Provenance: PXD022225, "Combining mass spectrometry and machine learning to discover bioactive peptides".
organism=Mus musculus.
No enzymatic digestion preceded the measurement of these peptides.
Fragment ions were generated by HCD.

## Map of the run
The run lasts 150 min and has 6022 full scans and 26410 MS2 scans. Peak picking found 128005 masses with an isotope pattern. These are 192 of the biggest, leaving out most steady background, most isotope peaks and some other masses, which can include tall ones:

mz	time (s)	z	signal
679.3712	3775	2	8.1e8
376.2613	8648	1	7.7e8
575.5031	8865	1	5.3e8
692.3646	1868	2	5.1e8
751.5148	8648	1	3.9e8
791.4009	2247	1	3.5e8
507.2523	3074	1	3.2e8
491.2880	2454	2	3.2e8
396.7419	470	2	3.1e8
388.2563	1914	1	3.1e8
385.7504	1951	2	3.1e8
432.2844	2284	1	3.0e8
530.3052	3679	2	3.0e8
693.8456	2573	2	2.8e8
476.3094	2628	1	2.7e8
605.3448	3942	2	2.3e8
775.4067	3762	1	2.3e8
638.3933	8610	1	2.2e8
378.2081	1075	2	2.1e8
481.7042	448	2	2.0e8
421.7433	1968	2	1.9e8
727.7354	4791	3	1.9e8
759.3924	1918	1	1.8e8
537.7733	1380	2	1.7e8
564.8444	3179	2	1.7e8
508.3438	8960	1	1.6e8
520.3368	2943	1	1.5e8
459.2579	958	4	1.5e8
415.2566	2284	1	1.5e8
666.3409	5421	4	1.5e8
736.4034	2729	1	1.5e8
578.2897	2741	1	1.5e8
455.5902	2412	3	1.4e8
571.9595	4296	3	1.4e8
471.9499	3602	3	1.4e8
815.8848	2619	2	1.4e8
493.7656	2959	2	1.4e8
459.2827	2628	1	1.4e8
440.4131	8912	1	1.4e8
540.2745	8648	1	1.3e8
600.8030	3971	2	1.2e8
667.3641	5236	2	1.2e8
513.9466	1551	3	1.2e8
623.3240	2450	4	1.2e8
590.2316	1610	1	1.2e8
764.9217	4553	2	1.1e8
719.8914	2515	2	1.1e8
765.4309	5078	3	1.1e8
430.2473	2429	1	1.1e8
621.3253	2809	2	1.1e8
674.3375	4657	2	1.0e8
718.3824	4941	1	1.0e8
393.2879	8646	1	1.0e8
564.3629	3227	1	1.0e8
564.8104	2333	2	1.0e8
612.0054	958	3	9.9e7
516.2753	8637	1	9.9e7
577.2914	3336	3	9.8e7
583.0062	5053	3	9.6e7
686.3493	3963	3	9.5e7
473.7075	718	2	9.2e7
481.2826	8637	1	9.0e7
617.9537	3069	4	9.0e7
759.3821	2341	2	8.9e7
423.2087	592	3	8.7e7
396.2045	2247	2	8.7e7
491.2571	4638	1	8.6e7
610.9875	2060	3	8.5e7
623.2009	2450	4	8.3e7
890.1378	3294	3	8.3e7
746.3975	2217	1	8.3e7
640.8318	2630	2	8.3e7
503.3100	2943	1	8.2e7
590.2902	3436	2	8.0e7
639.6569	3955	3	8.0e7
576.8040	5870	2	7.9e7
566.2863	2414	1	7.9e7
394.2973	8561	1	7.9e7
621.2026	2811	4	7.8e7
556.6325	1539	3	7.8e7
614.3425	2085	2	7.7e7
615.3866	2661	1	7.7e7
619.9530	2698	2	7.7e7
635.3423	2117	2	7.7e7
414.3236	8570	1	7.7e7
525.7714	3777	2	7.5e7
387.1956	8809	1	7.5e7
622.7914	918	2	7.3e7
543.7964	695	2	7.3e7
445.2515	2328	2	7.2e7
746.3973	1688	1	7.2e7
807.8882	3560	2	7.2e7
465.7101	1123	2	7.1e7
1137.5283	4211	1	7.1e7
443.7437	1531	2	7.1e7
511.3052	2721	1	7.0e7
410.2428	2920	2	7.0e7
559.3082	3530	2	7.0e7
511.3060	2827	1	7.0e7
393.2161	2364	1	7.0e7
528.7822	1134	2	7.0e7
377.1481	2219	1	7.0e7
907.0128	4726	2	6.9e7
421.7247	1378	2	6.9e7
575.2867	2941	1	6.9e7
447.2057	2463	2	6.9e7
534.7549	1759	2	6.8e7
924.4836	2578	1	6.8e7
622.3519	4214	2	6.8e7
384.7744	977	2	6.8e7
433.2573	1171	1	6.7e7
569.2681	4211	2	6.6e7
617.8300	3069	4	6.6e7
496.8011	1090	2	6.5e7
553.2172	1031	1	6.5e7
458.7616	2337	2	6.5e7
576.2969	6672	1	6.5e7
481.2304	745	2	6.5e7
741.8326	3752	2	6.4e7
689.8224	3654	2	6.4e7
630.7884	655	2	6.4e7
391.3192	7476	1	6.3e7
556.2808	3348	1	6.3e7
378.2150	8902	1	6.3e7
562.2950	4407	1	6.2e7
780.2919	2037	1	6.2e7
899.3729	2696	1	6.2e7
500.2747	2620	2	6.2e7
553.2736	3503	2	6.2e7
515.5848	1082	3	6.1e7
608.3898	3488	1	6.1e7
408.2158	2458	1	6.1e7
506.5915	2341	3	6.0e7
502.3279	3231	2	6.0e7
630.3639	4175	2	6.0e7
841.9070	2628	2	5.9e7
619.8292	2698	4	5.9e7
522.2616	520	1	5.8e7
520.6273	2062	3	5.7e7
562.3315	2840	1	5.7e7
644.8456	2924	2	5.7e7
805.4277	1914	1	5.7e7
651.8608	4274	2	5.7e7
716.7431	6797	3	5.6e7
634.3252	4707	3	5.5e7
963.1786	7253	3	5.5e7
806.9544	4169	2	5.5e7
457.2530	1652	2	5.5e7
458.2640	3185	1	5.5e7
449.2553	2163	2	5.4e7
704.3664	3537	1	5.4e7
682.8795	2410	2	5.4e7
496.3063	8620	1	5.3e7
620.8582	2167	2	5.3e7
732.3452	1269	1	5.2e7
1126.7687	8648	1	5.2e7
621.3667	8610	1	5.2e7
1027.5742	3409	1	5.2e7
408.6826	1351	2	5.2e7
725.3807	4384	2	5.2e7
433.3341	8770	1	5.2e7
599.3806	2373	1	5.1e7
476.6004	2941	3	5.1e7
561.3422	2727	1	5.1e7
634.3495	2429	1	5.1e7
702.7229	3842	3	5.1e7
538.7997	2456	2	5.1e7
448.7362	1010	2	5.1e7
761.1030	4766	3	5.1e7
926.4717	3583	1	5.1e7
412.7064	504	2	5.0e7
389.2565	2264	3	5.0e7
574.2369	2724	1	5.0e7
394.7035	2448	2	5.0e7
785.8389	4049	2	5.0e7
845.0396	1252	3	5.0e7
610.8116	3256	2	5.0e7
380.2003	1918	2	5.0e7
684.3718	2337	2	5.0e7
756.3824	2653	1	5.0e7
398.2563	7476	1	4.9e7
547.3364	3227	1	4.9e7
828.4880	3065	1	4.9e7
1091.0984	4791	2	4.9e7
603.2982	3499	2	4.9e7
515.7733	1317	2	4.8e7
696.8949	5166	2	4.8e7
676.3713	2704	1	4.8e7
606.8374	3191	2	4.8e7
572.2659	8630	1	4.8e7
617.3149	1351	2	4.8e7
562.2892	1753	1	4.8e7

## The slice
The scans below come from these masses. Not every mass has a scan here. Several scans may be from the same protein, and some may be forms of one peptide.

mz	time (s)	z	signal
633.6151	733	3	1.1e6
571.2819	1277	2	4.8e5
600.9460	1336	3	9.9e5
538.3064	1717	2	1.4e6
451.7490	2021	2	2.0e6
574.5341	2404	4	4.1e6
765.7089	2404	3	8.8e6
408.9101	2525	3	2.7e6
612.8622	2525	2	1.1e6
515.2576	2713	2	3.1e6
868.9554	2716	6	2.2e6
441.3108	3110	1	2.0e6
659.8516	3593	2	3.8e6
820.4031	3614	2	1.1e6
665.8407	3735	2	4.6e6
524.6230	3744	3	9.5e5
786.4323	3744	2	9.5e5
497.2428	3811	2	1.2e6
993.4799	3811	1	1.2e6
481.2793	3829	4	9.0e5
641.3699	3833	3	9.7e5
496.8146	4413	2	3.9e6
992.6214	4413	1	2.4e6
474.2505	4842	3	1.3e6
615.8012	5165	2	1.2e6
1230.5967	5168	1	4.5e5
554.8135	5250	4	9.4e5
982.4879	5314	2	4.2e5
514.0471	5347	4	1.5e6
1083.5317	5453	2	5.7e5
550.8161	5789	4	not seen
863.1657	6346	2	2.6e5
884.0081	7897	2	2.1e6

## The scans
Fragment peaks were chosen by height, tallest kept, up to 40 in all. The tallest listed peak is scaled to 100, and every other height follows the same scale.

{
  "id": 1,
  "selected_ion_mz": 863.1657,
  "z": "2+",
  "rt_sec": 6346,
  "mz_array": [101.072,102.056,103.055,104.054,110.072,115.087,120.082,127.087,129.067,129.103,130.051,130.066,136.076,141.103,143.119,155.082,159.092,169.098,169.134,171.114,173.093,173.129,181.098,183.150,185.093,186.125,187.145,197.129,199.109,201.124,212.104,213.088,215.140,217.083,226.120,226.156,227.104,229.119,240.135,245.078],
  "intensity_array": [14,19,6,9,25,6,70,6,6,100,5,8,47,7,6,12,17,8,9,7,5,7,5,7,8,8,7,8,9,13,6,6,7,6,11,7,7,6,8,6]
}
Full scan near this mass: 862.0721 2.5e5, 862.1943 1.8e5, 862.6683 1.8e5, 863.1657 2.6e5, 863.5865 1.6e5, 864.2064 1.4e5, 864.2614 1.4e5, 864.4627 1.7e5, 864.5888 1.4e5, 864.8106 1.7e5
Potential peptides: no reliable match

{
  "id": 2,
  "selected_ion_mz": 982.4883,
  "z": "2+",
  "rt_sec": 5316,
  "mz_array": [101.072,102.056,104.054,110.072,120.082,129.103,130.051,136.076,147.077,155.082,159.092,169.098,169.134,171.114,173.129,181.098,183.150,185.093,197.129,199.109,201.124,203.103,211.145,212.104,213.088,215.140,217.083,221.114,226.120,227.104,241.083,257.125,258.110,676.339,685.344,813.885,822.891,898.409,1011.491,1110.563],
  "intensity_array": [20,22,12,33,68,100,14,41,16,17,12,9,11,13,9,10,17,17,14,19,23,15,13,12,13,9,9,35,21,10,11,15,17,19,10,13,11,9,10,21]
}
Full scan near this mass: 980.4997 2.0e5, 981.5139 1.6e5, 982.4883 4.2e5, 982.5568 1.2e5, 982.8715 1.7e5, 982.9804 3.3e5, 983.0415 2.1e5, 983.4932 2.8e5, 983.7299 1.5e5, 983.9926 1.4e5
Potential peptides:
1. PTYGDLNHLVSATMSGVTT (good, 90%)
Annotated peaks: 221.11 -> y2+ | 199.11 -> b2+ | 898.41 -> b8+ | 1011.49 -> b9+ | 1110.56 -> b10+ | 685.34 -> b13++ | 822.89 -> b16++ | 102.06 -> y1-H2O+ | 203.10 -> y2-H2O+ | 181.10 -> b2-H2O+ | 676.34 -> b13-H2O++ | 813.89 -> b16-H2O++ | 171.11 -> a2+ | 104.05 -> imm(M) | 110.07 -> imm(H) | 136.08 -> imm(Y)

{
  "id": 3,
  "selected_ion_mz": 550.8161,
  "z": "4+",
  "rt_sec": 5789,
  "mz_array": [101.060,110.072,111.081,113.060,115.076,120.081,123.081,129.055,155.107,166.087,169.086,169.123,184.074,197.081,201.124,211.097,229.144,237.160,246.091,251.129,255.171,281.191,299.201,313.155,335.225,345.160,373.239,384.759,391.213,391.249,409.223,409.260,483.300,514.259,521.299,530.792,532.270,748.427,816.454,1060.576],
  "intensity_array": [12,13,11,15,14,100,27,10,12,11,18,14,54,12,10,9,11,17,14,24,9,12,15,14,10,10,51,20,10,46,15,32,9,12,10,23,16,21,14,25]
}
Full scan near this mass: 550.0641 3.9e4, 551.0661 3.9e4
Potential peptides:
1. DLRKLAVNMVPFPRLHFF (good, 90%)
Annotated peaks: 166.09 -> y1+ | 313.16 -> y2+ | 816.45 -> y6+ | 1060.58 -> y8+ | 530.79 -> y8++ | 521.30 -> b9++ | 201.12 -> a2+ | 345.16 -> int(VNM) | 748.43 -> int(PFPRLH) | 110.07 -> imm(H) | 120.08 -> imm(F)

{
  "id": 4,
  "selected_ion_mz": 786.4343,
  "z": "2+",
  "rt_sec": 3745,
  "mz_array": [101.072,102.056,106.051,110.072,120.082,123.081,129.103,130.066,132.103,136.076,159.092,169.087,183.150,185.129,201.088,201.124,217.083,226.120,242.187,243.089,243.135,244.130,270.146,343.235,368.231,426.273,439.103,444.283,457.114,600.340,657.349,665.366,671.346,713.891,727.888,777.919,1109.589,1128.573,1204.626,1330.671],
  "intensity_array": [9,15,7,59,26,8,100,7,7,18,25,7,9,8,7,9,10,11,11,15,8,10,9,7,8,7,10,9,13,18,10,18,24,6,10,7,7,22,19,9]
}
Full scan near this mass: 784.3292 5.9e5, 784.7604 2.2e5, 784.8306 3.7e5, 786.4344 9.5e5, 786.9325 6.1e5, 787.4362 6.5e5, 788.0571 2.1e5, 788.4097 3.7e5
Potential peptides:
1. KLTTPTYGDLNHLV (good, 90%)
Annotated peaks: 368.23 -> y3+ | 1128.57 -> y10+ | 1330.67 -> y12+ | 242.19 -> b2+ | 343.24 -> b3+ | 444.28 -> b4+ | 1204.63 -> b11+ | 671.35 -> b12++ | 727.89 -> b13++ | 426.27 -> b4-H2O+ | 777.92 -> prec-NH3++ | 110.07 -> imm(H) | 136.08 -> imm(Y)

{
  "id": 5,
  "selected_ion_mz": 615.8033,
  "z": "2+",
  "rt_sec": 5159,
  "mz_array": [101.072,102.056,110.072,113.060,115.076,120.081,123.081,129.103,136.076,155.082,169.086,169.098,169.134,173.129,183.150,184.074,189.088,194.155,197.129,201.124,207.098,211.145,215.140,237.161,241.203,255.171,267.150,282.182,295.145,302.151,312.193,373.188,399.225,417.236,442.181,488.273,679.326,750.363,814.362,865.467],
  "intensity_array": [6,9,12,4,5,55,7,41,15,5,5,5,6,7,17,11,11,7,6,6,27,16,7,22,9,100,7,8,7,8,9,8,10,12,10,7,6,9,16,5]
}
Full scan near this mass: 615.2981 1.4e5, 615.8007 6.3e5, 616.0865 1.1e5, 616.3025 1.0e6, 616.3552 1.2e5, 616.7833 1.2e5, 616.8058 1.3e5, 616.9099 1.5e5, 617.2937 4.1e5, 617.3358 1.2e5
Potential peptides:
1. FFM(+15.99)PGFAPLTS (firm, 99%)
Annotated peaks: 207.10 -> y2+ | 417.24 -> y4+ | 488.27 -> y5+ | 295.15 -> b2+ | 442.18 -> b3+ | 814.36 -> b7+ | 189.09 -> y2-H2O+ | 399.23 -> y4-H2O+ | 679.33 -> b6-CH4SO+ | 750.36 -> b7-CH4SO+ | 267.15 -> a2+ | 282.18 -> int(APL) | 302.15 -> int(PGF) | 312.19 -> int(PLT) | 373.19 -> int(PGFA) | 120.08 -> imm(F)

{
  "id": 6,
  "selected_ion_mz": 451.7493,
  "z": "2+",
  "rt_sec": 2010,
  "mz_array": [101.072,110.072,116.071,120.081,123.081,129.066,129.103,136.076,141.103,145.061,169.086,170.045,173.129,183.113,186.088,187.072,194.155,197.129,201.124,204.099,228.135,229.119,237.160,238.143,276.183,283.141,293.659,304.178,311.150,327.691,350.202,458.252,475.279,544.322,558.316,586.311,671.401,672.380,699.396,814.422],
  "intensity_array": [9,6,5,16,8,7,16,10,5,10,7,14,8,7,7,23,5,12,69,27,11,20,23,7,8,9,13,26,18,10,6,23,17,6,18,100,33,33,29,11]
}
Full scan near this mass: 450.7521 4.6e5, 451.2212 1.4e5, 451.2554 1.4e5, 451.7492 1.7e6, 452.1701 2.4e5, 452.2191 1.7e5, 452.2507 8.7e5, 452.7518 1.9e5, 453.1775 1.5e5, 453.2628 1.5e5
Potential peptides:
1. RFPGQLNA (good, 90%)
Annotated peaks: 204.10 -> y2+ | 304.18 -> b2+ | 458.25 -> b4+ | 586.31 -> b5+ | 293.66 -> b5++ | 699.40 -> b6+ | 350.20 -> b6++ | 186.09 -> y2-H2O+ | 187.07 -> y2-NH3+ | 276.18 -> a2+ | 558.32 -> a5+ | 671.40 -> a6+ | 283.14 -> int(PGQ) | 101.07 -> imm(Q) | 120.08 -> imm(F)

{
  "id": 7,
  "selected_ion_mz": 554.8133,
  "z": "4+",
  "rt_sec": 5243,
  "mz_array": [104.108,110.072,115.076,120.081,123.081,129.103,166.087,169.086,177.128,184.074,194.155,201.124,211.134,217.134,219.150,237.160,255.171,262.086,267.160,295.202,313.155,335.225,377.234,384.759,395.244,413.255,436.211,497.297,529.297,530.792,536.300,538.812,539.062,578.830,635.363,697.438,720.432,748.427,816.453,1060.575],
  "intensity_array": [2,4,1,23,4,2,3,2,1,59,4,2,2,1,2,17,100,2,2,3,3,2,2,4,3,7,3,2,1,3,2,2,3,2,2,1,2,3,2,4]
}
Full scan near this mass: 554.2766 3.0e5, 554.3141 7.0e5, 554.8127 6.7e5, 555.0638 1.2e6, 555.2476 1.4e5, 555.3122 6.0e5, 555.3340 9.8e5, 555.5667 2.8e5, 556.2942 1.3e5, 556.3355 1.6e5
Compared with scan 3, this peptide measures about 15.99 Da heavier. The peaks in common include that scan's y1+, y2+, y6+, y8+ and y8++. Shifted by that mass, divided by the ion's charge: that scan's b9++ to 529.30.
Potential peptides:
1. DLRKLAVNM(+15.99)VPFPRLHFF (good, 90%)
Annotated peaks: 166.09 -> y1+ | 313.16 -> y2+ | 816.45 -> y6+ | 1060.58 -> y8+ | 530.79 -> y8++ | 697.44 -> b6+ | 529.30 -> b9++ | 578.83 -> b10++ | 635.36 -> b16+++ | 201.12 -> a2+ | 538.81 -> prec-CH4SO++++ | 110.07 -> imm(H) | 120.08 -> imm(F) | 539.06 -> prec-CH4SO++++ M+1

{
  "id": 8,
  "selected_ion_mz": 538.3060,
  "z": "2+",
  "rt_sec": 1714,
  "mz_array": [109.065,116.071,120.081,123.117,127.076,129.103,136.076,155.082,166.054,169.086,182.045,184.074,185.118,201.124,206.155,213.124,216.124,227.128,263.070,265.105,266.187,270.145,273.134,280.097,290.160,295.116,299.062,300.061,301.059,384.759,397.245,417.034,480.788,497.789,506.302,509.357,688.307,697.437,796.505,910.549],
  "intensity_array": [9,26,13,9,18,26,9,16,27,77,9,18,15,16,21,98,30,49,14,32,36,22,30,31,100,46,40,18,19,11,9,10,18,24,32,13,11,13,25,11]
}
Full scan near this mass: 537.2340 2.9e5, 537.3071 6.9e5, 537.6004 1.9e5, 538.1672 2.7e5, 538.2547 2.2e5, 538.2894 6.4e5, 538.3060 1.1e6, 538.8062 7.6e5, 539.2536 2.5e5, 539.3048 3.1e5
Potential peptides:
1. DLRKLAVNM(+15.99) (good, 90%)
Annotated peaks: 166.05 -> y1+ | 280.10 -> y2+ | 480.79 -> y8++ | 697.44 -> b6+ | 796.51 -> b7+ | 910.55 -> b8+ | 263.07 -> y2-NH3+ | 201.12 -> a2+ | 506.30 -> prec-CH4SO++

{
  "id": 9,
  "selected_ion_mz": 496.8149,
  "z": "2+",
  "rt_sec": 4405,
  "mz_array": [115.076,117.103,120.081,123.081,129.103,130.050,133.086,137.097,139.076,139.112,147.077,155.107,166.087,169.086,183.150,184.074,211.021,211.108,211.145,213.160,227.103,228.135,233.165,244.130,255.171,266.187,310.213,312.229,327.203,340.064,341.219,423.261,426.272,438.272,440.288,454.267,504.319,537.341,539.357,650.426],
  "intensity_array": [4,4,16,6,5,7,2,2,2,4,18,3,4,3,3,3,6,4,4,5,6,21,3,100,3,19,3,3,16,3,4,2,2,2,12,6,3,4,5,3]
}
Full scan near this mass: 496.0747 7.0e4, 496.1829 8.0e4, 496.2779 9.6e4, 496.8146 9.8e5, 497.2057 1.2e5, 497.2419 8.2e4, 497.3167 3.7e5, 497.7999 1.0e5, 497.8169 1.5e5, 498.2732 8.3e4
Potential peptides:
1. VQVLVPLPQ (firm, 99%)
Annotated peaks: 147.08 -> y1+ | 244.13 -> y2+ | 454.27 -> y4+ | 228.14 -> b2+ | 327.20 -> b3+ | 440.29 -> b4+ | 539.36 -> b5+ | 130.05 -> y1-NH3+ | 227.10 -> y2-NH3+ | 211.11 -> b2-NH3+ | 423.26 -> b4-NH3+ | 183.15 -> int(PL-CO) | 211.15 -> int(PL) | 213.16 -> int(VL) | 310.21 -> int(LVP) | 312.23 -> int(VLV) | 341.22 -> int(QVL)

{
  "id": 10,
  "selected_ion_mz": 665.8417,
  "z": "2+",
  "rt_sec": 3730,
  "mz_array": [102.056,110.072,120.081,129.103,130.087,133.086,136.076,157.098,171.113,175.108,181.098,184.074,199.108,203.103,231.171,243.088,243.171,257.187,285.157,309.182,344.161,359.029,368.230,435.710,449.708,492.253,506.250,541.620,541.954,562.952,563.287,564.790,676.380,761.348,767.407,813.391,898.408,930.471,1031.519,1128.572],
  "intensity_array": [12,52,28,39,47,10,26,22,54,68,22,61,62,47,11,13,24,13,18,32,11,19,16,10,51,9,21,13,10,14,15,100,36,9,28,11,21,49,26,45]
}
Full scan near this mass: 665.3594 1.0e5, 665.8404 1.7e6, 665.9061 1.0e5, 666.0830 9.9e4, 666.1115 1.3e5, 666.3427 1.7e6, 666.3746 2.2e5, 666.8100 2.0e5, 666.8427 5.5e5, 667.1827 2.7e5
Relative to scan 4, the neutral mass is about 241.19 Da lighter. Recurring here: that scan's y3+ and y10+. Shifted by that mass: that scan's b4+ to 203.10 (b2+ here).
Potential peptides:
1. TTPTYGDLNHLV (firm, 99%)
Annotated peaks: 231.17 -> y2+ | 368.23 -> y3+ | 767.41 -> y7+ | 930.47 -> y8+ | 1031.52 -> y9+ | 1128.57 -> y10+ | 564.79 -> y10++ | 203.10 -> b2+ | 175.11 -> a2+ | 110.07 -> imm(H) | 136.08 -> imm(Y)

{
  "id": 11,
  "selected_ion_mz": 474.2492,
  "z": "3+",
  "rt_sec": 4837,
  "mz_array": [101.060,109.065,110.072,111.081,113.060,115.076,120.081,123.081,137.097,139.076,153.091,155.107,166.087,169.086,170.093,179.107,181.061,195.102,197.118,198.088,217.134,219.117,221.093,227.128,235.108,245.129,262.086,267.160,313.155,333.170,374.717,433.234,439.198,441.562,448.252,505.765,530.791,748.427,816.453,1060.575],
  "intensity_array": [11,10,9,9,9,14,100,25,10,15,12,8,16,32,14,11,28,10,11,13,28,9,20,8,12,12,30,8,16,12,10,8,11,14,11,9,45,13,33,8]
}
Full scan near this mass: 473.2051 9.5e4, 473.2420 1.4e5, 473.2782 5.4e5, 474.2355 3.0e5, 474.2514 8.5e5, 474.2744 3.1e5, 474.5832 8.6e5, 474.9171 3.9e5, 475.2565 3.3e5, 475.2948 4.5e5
Relative to scan 7, the neutral mass is about 795.50 Da lighter. The peaks in common include scan 7's y1+, y2+, y6+, y8+ and y8++.
Potential peptides:
1. NM(+15.99)VPFPRLHFF (firm, 99%)
Annotated peaks: 166.09 -> y1+ | 313.16 -> y2+ | 816.45 -> y6+ | 1060.58 -> y8+ | 530.79 -> y8++ | 262.09 -> b2+ | 198.09 -> b2-CH4SO+ | 748.43 -> int(PFPRLH) | 110.07 -> imm(H) | 120.08 -> imm(F)

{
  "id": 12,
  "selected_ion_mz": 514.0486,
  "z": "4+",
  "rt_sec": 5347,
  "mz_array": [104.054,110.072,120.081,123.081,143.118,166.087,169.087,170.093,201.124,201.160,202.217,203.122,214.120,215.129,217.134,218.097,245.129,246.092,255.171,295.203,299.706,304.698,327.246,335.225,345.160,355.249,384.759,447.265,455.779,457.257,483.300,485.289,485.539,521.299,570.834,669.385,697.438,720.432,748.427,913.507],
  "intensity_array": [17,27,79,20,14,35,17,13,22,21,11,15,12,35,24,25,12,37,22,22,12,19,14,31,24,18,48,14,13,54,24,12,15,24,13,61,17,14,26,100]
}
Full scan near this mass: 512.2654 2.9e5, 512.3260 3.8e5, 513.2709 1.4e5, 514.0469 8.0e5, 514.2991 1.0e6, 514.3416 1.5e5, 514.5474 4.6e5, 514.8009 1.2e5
Compared with scan 3, this peptide measures about 147.07 Da lighter. The peaks in common include that scan's b9++ and y1+. Moved by the same mass, divided by the ion's charge: scan 3's y6+ to 669.39 (y5+ here), y8+ to 913.51 (y7+ here), y8++ to 457.26 (y7++ here).
Potential peptides:
1. DLRKLAVNMVPFPRLHF (good, 90%)
Annotated peaks: 166.09 -> y1+ | 669.39 -> y5+ | 913.51 -> y7+ | 457.26 -> y7++ | 485.29 -> y16++++ | 697.44 -> b6+ | 455.78 -> b8++ | 521.30 -> b9++ | 570.83 -> b10++ | 304.70 -> b5-H2O++ | 447.27 -> b8-NH3++ | 201.12 -> a2+ | 214.12 -> int(VN) | 217.13 -> int(PF-CO) | 218.10 -> int(NM-CO) | 245.13 -> int(PF) | 246.09 -> int(NM) | 345.16 -> int(VNM) | 748.43 -> int(PFPRLH) | 104.05 -> imm(M) | 110.07 -> imm(H) | 120.08 -> imm(F) | 485.54 -> y16++++ M+1

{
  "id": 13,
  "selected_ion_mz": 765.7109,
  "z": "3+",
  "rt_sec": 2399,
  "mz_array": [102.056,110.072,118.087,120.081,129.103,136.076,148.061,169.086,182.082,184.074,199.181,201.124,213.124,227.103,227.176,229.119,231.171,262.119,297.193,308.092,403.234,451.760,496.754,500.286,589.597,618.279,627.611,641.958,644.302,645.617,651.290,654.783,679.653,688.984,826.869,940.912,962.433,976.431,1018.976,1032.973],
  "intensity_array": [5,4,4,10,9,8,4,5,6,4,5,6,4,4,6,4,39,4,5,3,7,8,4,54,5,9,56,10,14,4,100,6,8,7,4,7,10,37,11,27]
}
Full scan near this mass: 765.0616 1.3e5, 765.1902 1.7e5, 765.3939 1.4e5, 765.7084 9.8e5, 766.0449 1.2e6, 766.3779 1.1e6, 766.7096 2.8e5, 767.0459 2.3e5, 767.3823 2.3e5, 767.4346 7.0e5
Potential peptides:
1. DLGRSDAREGAEHEEGGNAILV (good, 90%)
Annotated peaks: 118.09 -> y1+ | 231.17 -> y2+ | 229.12 -> b2+ | 644.30 -> b6+ | 826.87 -> b15++ | 940.91 -> b18++ | 976.43 -> b19++ | 1032.97 -> b20++ | 201.12 -> a2+ | 102.06 -> imm(E) | 110.07 -> imm(H)

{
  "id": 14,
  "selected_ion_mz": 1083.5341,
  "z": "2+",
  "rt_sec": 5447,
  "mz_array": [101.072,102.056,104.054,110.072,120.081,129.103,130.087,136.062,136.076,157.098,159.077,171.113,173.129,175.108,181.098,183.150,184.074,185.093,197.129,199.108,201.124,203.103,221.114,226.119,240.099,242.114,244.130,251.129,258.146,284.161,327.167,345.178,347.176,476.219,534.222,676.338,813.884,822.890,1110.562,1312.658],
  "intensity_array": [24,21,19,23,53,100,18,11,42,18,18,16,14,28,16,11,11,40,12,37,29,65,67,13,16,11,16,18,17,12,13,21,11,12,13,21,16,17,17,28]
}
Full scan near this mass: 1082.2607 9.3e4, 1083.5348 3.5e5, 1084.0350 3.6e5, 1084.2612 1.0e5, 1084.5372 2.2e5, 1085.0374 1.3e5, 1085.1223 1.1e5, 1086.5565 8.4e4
Potential peptides:
1. TTPTYGDLNHLVSATMSGVTT (tentative, 60%)
Annotated peaks: 221.11 -> y2+ | 203.10 -> b2+ | 1312.66 -> b12+ | 102.06 -> y1-H2O+ | 185.09 -> b2-H2O+ | 175.11 -> a2+ | 226.12 -> int(SGV-H2O) | 244.13 -> int(SGV) | 258.15 -> int(VSA) | 345.18 -> int(SGVT) | 534.22 -> int(PTYGD) | 104.05 -> imm(M) | 110.07 -> imm(H) | 136.08 -> imm(Y)

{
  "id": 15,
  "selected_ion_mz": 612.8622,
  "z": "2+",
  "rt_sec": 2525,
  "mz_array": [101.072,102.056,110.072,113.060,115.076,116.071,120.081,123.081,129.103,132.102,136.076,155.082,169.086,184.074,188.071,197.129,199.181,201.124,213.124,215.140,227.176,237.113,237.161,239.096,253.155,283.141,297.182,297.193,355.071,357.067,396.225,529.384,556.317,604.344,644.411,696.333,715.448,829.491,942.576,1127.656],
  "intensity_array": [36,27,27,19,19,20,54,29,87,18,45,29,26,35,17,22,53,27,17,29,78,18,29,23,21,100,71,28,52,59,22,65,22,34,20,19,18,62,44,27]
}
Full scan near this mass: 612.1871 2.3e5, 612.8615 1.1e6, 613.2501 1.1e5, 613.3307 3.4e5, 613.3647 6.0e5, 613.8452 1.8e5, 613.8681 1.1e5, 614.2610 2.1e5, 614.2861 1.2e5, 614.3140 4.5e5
Potential peptides:
1. PGQLNADLRKL (firm, 99%)
Annotated peaks: 132.10 -> y1+ | 529.38 -> y4+ | 644.41 -> y5+ | 715.45 -> y6+ | 829.49 -> y7+ | 942.58 -> y8+ | 1127.66 -> y10+ | 155.08 -> b2+ | 283.14 -> b3+ | 396.23 -> b4+ | 696.33 -> b7+ | 604.34 -> prec-NH3++ | 101.07 -> imm(Q)

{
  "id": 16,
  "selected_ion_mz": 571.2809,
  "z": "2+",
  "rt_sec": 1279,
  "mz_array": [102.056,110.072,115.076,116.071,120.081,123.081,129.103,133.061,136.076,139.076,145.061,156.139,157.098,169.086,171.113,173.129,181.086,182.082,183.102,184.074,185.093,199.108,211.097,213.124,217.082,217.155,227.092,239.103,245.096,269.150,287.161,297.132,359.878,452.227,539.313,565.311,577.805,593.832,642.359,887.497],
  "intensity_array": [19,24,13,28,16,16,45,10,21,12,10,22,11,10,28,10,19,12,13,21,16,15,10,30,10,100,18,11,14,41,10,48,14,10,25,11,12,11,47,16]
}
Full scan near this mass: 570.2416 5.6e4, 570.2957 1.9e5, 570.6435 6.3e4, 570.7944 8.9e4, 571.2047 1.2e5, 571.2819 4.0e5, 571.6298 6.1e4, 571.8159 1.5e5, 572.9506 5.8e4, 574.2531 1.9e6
Potential peptides:
1. SVHQLVENTD (tentative, 60%)
Annotated peaks: 452.23 -> b4+ | 565.31 -> b5+ | 217.08 -> y2-H2O+ | 102.06 -> imm(E) | 110.07 -> imm(H)

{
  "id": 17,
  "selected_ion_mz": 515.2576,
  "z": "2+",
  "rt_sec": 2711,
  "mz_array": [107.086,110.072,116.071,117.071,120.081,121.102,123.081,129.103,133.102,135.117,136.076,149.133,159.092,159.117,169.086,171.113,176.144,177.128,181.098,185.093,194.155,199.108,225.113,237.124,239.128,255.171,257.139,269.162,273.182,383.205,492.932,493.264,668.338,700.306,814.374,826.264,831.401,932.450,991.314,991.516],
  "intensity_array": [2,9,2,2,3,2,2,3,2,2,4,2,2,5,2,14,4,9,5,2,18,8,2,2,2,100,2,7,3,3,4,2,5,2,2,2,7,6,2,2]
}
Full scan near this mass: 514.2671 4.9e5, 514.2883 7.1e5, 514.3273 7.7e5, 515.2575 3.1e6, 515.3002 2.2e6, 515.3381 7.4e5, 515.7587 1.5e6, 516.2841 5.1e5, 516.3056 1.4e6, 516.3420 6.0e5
Potential peptides:
1. PTYGDLNHL (firm, 99%)
Annotated peaks: 269.16 -> y2+ | 383.21 -> y3+ | 668.34 -> y6+ | 831.40 -> y7+ | 932.45 -> y8+ | 199.11 -> b2+ | 814.37 -> y7-NH3+ | 181.10 -> b2-H2O+ | 171.11 -> a2+ | 110.07 -> imm(H) | 136.08 -> imm(Y)

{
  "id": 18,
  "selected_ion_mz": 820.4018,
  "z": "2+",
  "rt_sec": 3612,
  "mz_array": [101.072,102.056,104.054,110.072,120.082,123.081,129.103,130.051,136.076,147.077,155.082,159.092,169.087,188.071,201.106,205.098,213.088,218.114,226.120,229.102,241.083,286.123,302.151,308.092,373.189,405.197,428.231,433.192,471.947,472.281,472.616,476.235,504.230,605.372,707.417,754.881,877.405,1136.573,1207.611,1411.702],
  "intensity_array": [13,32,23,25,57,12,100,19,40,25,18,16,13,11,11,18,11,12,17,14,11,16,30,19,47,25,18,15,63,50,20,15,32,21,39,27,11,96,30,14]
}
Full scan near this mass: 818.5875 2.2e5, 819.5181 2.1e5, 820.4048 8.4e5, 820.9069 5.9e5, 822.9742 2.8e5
Potential peptides:
1. MPGFAPLTSRGSQQY (good, 90%)
Annotated peaks: 1136.57 -> y10+ | 1207.61 -> y11+ | 1411.70 -> y13+ | 754.88 -> y14++ | 229.10 -> b2+ | 286.12 -> b3+ | 433.19 -> b4+ | 504.23 -> b5+ | 201.11 -> a2+ | 405.20 -> a4+ | 476.24 -> a5+ | 302.15 -> int(PGF) | 373.19 -> int(PGFA) | 101.07 -> imm(Q) | 104.05 -> imm(M) | 120.08 -> imm(F) | 136.08 -> imm(Y)

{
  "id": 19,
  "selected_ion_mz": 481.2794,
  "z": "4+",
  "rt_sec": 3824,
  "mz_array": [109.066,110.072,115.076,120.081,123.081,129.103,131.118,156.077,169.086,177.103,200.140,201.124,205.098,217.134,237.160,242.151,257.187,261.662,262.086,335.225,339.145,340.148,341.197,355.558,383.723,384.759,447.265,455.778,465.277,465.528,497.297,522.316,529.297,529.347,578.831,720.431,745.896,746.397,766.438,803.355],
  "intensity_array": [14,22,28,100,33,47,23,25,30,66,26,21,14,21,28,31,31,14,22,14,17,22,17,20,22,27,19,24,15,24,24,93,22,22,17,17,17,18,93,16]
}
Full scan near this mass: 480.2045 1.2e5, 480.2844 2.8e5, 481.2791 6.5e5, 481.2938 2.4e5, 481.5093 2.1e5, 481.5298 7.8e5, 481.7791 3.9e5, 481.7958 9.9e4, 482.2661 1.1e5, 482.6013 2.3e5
Against scan 7, the neutral mass is about 294.14 Da lighter. Shared peaks include scan 7's b9++ and b10++. Moved by the same mass, divided by the ion's charge: that scan's y6+ to 522.32 (y4+ here), y8+ to 766.44 (y6+ here), y8++ to 383.72 (y6++ here).
Potential peptides:
1. DLRKLAVNM(+15.99)VPFPRLH (good, 90%)
Annotated peaks: 156.08 -> y1+ | 522.32 -> y4+ | 261.66 -> y4++ | 766.44 -> y6+ | 383.72 -> y6++ | 455.78 -> b8++ | 529.30 -> b9++ | 578.83 -> b10++ | 447.27 -> b8-NH3++ | 201.12 -> a2+ | 465.28 -> prec-CH4SO++++ | 262.09 -> int(NM(+15.99)) | 110.07 -> imm(H) | 120.08 -> imm(F) | 465.53 -> prec-CH4SO++++ M+1

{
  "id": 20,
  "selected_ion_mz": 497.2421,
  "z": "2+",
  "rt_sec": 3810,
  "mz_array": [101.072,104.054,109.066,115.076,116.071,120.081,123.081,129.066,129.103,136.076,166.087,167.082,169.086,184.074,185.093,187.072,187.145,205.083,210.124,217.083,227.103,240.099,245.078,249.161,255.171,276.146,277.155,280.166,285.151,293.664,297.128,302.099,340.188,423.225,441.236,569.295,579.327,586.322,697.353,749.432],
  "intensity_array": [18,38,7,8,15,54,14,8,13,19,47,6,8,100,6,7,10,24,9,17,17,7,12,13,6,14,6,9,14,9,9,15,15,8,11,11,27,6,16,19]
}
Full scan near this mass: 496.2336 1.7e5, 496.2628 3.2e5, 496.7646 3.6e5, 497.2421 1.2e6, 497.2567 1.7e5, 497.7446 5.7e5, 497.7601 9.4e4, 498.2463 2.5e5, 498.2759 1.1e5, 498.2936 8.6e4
Potential peptides:
1. PELTQQMF (firm, 99%)
Annotated peaks: 166.09 -> y1+ | 297.13 -> y2+ | 227.10 -> b2+ | 340.19 -> b3+ | 441.24 -> b4+ | 569.30 -> b5+ | 697.35 -> b6+ | 423.23 -> b4-H2O+ | 101.07 -> imm(Q) | 104.05 -> imm(M) | 120.08 -> imm(F)

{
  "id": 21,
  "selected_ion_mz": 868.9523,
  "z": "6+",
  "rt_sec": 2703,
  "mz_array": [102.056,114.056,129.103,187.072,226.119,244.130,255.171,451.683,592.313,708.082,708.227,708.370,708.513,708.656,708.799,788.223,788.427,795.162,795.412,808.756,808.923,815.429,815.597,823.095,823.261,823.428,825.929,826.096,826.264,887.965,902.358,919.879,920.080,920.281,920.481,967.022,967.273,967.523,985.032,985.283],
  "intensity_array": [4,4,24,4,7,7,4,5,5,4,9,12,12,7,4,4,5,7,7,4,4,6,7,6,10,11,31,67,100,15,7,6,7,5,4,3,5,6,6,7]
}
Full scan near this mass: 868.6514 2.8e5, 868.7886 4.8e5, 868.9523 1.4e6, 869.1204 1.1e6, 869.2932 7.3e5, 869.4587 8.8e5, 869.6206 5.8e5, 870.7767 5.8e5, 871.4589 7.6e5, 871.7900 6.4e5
Potential peptides: unknown

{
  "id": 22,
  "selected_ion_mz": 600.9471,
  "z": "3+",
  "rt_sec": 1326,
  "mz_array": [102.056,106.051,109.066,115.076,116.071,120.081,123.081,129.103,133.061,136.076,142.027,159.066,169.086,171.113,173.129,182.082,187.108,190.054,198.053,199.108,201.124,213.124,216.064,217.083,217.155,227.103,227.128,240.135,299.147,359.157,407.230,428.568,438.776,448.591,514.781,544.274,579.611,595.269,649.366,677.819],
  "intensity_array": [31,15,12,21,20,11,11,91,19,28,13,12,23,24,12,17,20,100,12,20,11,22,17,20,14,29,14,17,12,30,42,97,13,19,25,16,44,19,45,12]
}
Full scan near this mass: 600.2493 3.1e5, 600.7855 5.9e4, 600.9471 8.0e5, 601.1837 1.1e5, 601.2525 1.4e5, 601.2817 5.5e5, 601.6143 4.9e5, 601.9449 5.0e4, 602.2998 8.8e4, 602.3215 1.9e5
Potential peptides:
1. (+42.01)-M(+15.99)EKFYKENEGKPEN (good, 90%)
Annotated peaks: 133.06 -> y1+ | 359.16 -> y3+ | 544.27 -> y5+ | 677.82 -> y11++ | 190.05 -> b1+ | 579.61 -> prec-CH4SO+++ | 595.27 -> prec-NH3+++ | 102.06 -> imm(E) | 120.08 -> imm(F) | 136.08 -> imm(Y)

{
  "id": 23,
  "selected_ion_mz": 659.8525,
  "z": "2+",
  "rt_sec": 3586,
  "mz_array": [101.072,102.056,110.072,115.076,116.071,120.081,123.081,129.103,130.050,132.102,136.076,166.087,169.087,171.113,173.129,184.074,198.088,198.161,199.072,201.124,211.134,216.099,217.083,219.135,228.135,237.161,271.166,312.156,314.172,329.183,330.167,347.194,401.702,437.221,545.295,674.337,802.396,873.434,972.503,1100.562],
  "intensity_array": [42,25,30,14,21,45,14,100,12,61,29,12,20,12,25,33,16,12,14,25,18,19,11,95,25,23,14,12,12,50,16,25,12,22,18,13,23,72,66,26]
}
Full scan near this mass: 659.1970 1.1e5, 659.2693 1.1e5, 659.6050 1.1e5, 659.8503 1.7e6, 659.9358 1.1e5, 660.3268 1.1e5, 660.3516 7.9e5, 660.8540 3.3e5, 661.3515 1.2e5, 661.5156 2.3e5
Potential peptides:
1. KSSEIEQAVQSL (firm, 99%)
Annotated peaks: 132.10 -> y1+ | 219.14 -> y2+ | 347.19 -> y3+ | 545.30 -> b5+ | 674.34 -> b6+ | 802.40 -> b7+ | 401.70 -> b7++ | 873.43 -> b8+ | 437.22 -> b8++ | 972.50 -> b9+ | 1100.56 -> b10+ | 201.12 -> y2-H2O+ | 329.18 -> y3-H2O+ | 330.17 -> y3-NH3+ | 171.11 -> int(AV) | 198.09 -> int(QS-H2O) | 199.07 -> int(SE-H2O) | 216.10 -> int(QS) | 217.08 -> int(SE) | 228.14 -> int(VQ) | 101.07 -> imm(Q) | 102.06 -> imm(E)

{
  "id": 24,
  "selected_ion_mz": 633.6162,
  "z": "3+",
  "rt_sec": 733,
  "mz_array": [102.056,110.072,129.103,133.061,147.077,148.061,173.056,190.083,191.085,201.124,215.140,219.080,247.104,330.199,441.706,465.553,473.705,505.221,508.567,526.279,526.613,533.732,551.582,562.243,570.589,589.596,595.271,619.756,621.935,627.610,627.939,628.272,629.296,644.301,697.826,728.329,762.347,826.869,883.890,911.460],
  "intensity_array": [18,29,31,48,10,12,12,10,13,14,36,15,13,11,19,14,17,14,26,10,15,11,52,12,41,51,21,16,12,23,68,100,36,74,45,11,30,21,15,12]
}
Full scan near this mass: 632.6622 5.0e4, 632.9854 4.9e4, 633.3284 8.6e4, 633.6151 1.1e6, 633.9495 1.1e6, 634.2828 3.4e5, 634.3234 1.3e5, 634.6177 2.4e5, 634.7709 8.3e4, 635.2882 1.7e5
Potential peptides:
1. DLGRSDAREGAEHEEGGN (good, 90%)
Annotated peaks: 133.06 -> y1+ | 190.08 -> y2+ | 247.10 -> y3+ | 628.27 -> y12++ | 595.27 -> y17+++ | 644.30 -> b6+ | 629.30 -> b12++ | 697.83 -> b13++ | 762.35 -> b14++ | 826.87 -> b15++ | 883.89 -> b17++ | 173.06 -> y2-NH3+ | 619.76 -> y12-NH3++ | 201.12 -> a2+ | 627.61 -> prec-H2O+++ | 627.94 -> prec-NH3+++ | 102.06 -> imm(E) | 110.07 -> imm(H)

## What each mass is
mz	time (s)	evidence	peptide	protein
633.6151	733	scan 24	DLGRSDAREGAEHEEGGN	Pam
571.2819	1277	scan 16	SVHQLVENTD (uncertain)	Tubb2a (or a close relative), if the peptide is right
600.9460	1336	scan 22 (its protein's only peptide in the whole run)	(+42.01)-M(+15.99)EKFYKENEGKPEN	Tceal5 (rests on one peptide)
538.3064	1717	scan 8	DLRKLAVNM(+15.99)	Tubb2a (or a close relative)
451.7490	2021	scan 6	RFPGQLNA	Tubb2a (or a close relative)
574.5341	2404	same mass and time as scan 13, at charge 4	DLGRSDAREGAEHEEGGNAILV	Pam
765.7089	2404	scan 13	DLGRSDAREGAEHEEGGNAILV	Pam
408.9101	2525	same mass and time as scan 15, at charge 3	PGQLNADLRKL	Tubb2a (or a close relative)
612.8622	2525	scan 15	PGQLNADLRKL	Tubb2a (or a close relative)
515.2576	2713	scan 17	PTYGDLNHL	Tubb2a (or a close relative)
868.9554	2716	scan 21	not assigned	-
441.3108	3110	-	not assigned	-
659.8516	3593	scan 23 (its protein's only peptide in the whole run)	KSSEIEQAVQSL	Arpc5l (rests on one peptide)
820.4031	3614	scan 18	MPGFAPLTSRGSQQY	Tubb2a (or a close relative)
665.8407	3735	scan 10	TTPTYGDLNHLV	Tubb2a (or a close relative)
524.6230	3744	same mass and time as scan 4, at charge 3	KLTTPTYGDLNHLV	Tubb2a (or a close relative)
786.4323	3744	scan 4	KLTTPTYGDLNHLV	Tubb2a (or a close relative)
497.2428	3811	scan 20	PELTQQMF	Tubb2a (or a close relative)
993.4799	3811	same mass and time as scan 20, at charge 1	PELTQQMF	Tubb2a (or a close relative)
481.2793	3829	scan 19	DLRKLAVNM(+15.99)VPFPRLH	Tubb2a (or a close relative)
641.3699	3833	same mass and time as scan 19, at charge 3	DLRKLAVNM(+15.99)VPFPRLH	Tubb2a (or a close relative)
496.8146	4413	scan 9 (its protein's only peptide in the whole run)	VQVLVPLPQ	Sh3gl1 (rests on one peptide)
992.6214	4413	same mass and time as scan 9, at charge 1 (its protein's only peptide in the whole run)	VQVLVPLPQ	Sh3gl1 (rests on one peptide)
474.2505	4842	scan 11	NM(+15.99)VPFPRLHFF	Tubb2a (or a close relative)
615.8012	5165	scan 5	FFM(+15.99)PGFAPLTS	Tubb2a (or a close relative)
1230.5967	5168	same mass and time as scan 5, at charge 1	FFM(+15.99)PGFAPLTS	Tubb2a (or a close relative)
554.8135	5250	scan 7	DLRKLAVNM(+15.99)VPFPRLHFF	Tubb2a (or a close relative)
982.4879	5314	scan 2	PTYGDLNHLVSATMSGVTT	Tubb2a (or a close relative)
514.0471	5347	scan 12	DLRKLAVNMVPFPRLHF	Tubb2a (or a close relative)
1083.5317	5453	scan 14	TTPTYGDLNHLVSATMSGVTT (uncertain)	Tubb2a (or a close relative), if the peptide is right
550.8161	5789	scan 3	DLRKLAVNMVPFPRLHFF	Tubb2a (or a close relative)
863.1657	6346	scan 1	not assigned	-
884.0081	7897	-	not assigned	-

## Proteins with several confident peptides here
- Scans 2, 3, 4, 5, 6, 7, 8, 10, 11, 12, 15, 17, 18, 19 and 20: 14 peptides of Tubulin beta-2A chain (Tubb2a, Q7TMM9). These scans cover residues 216-238, 241-281 and 287-294 of its 445 residues. Each could also come from a close relative. Scans 14 and 16 may belong here too.
- Scans 13 and 24: 2 peptides of Peptidyl-glycine alpha-amidating monooxygenase (Pam, P97467). These scans cover residues 438-459 of its 979 residues.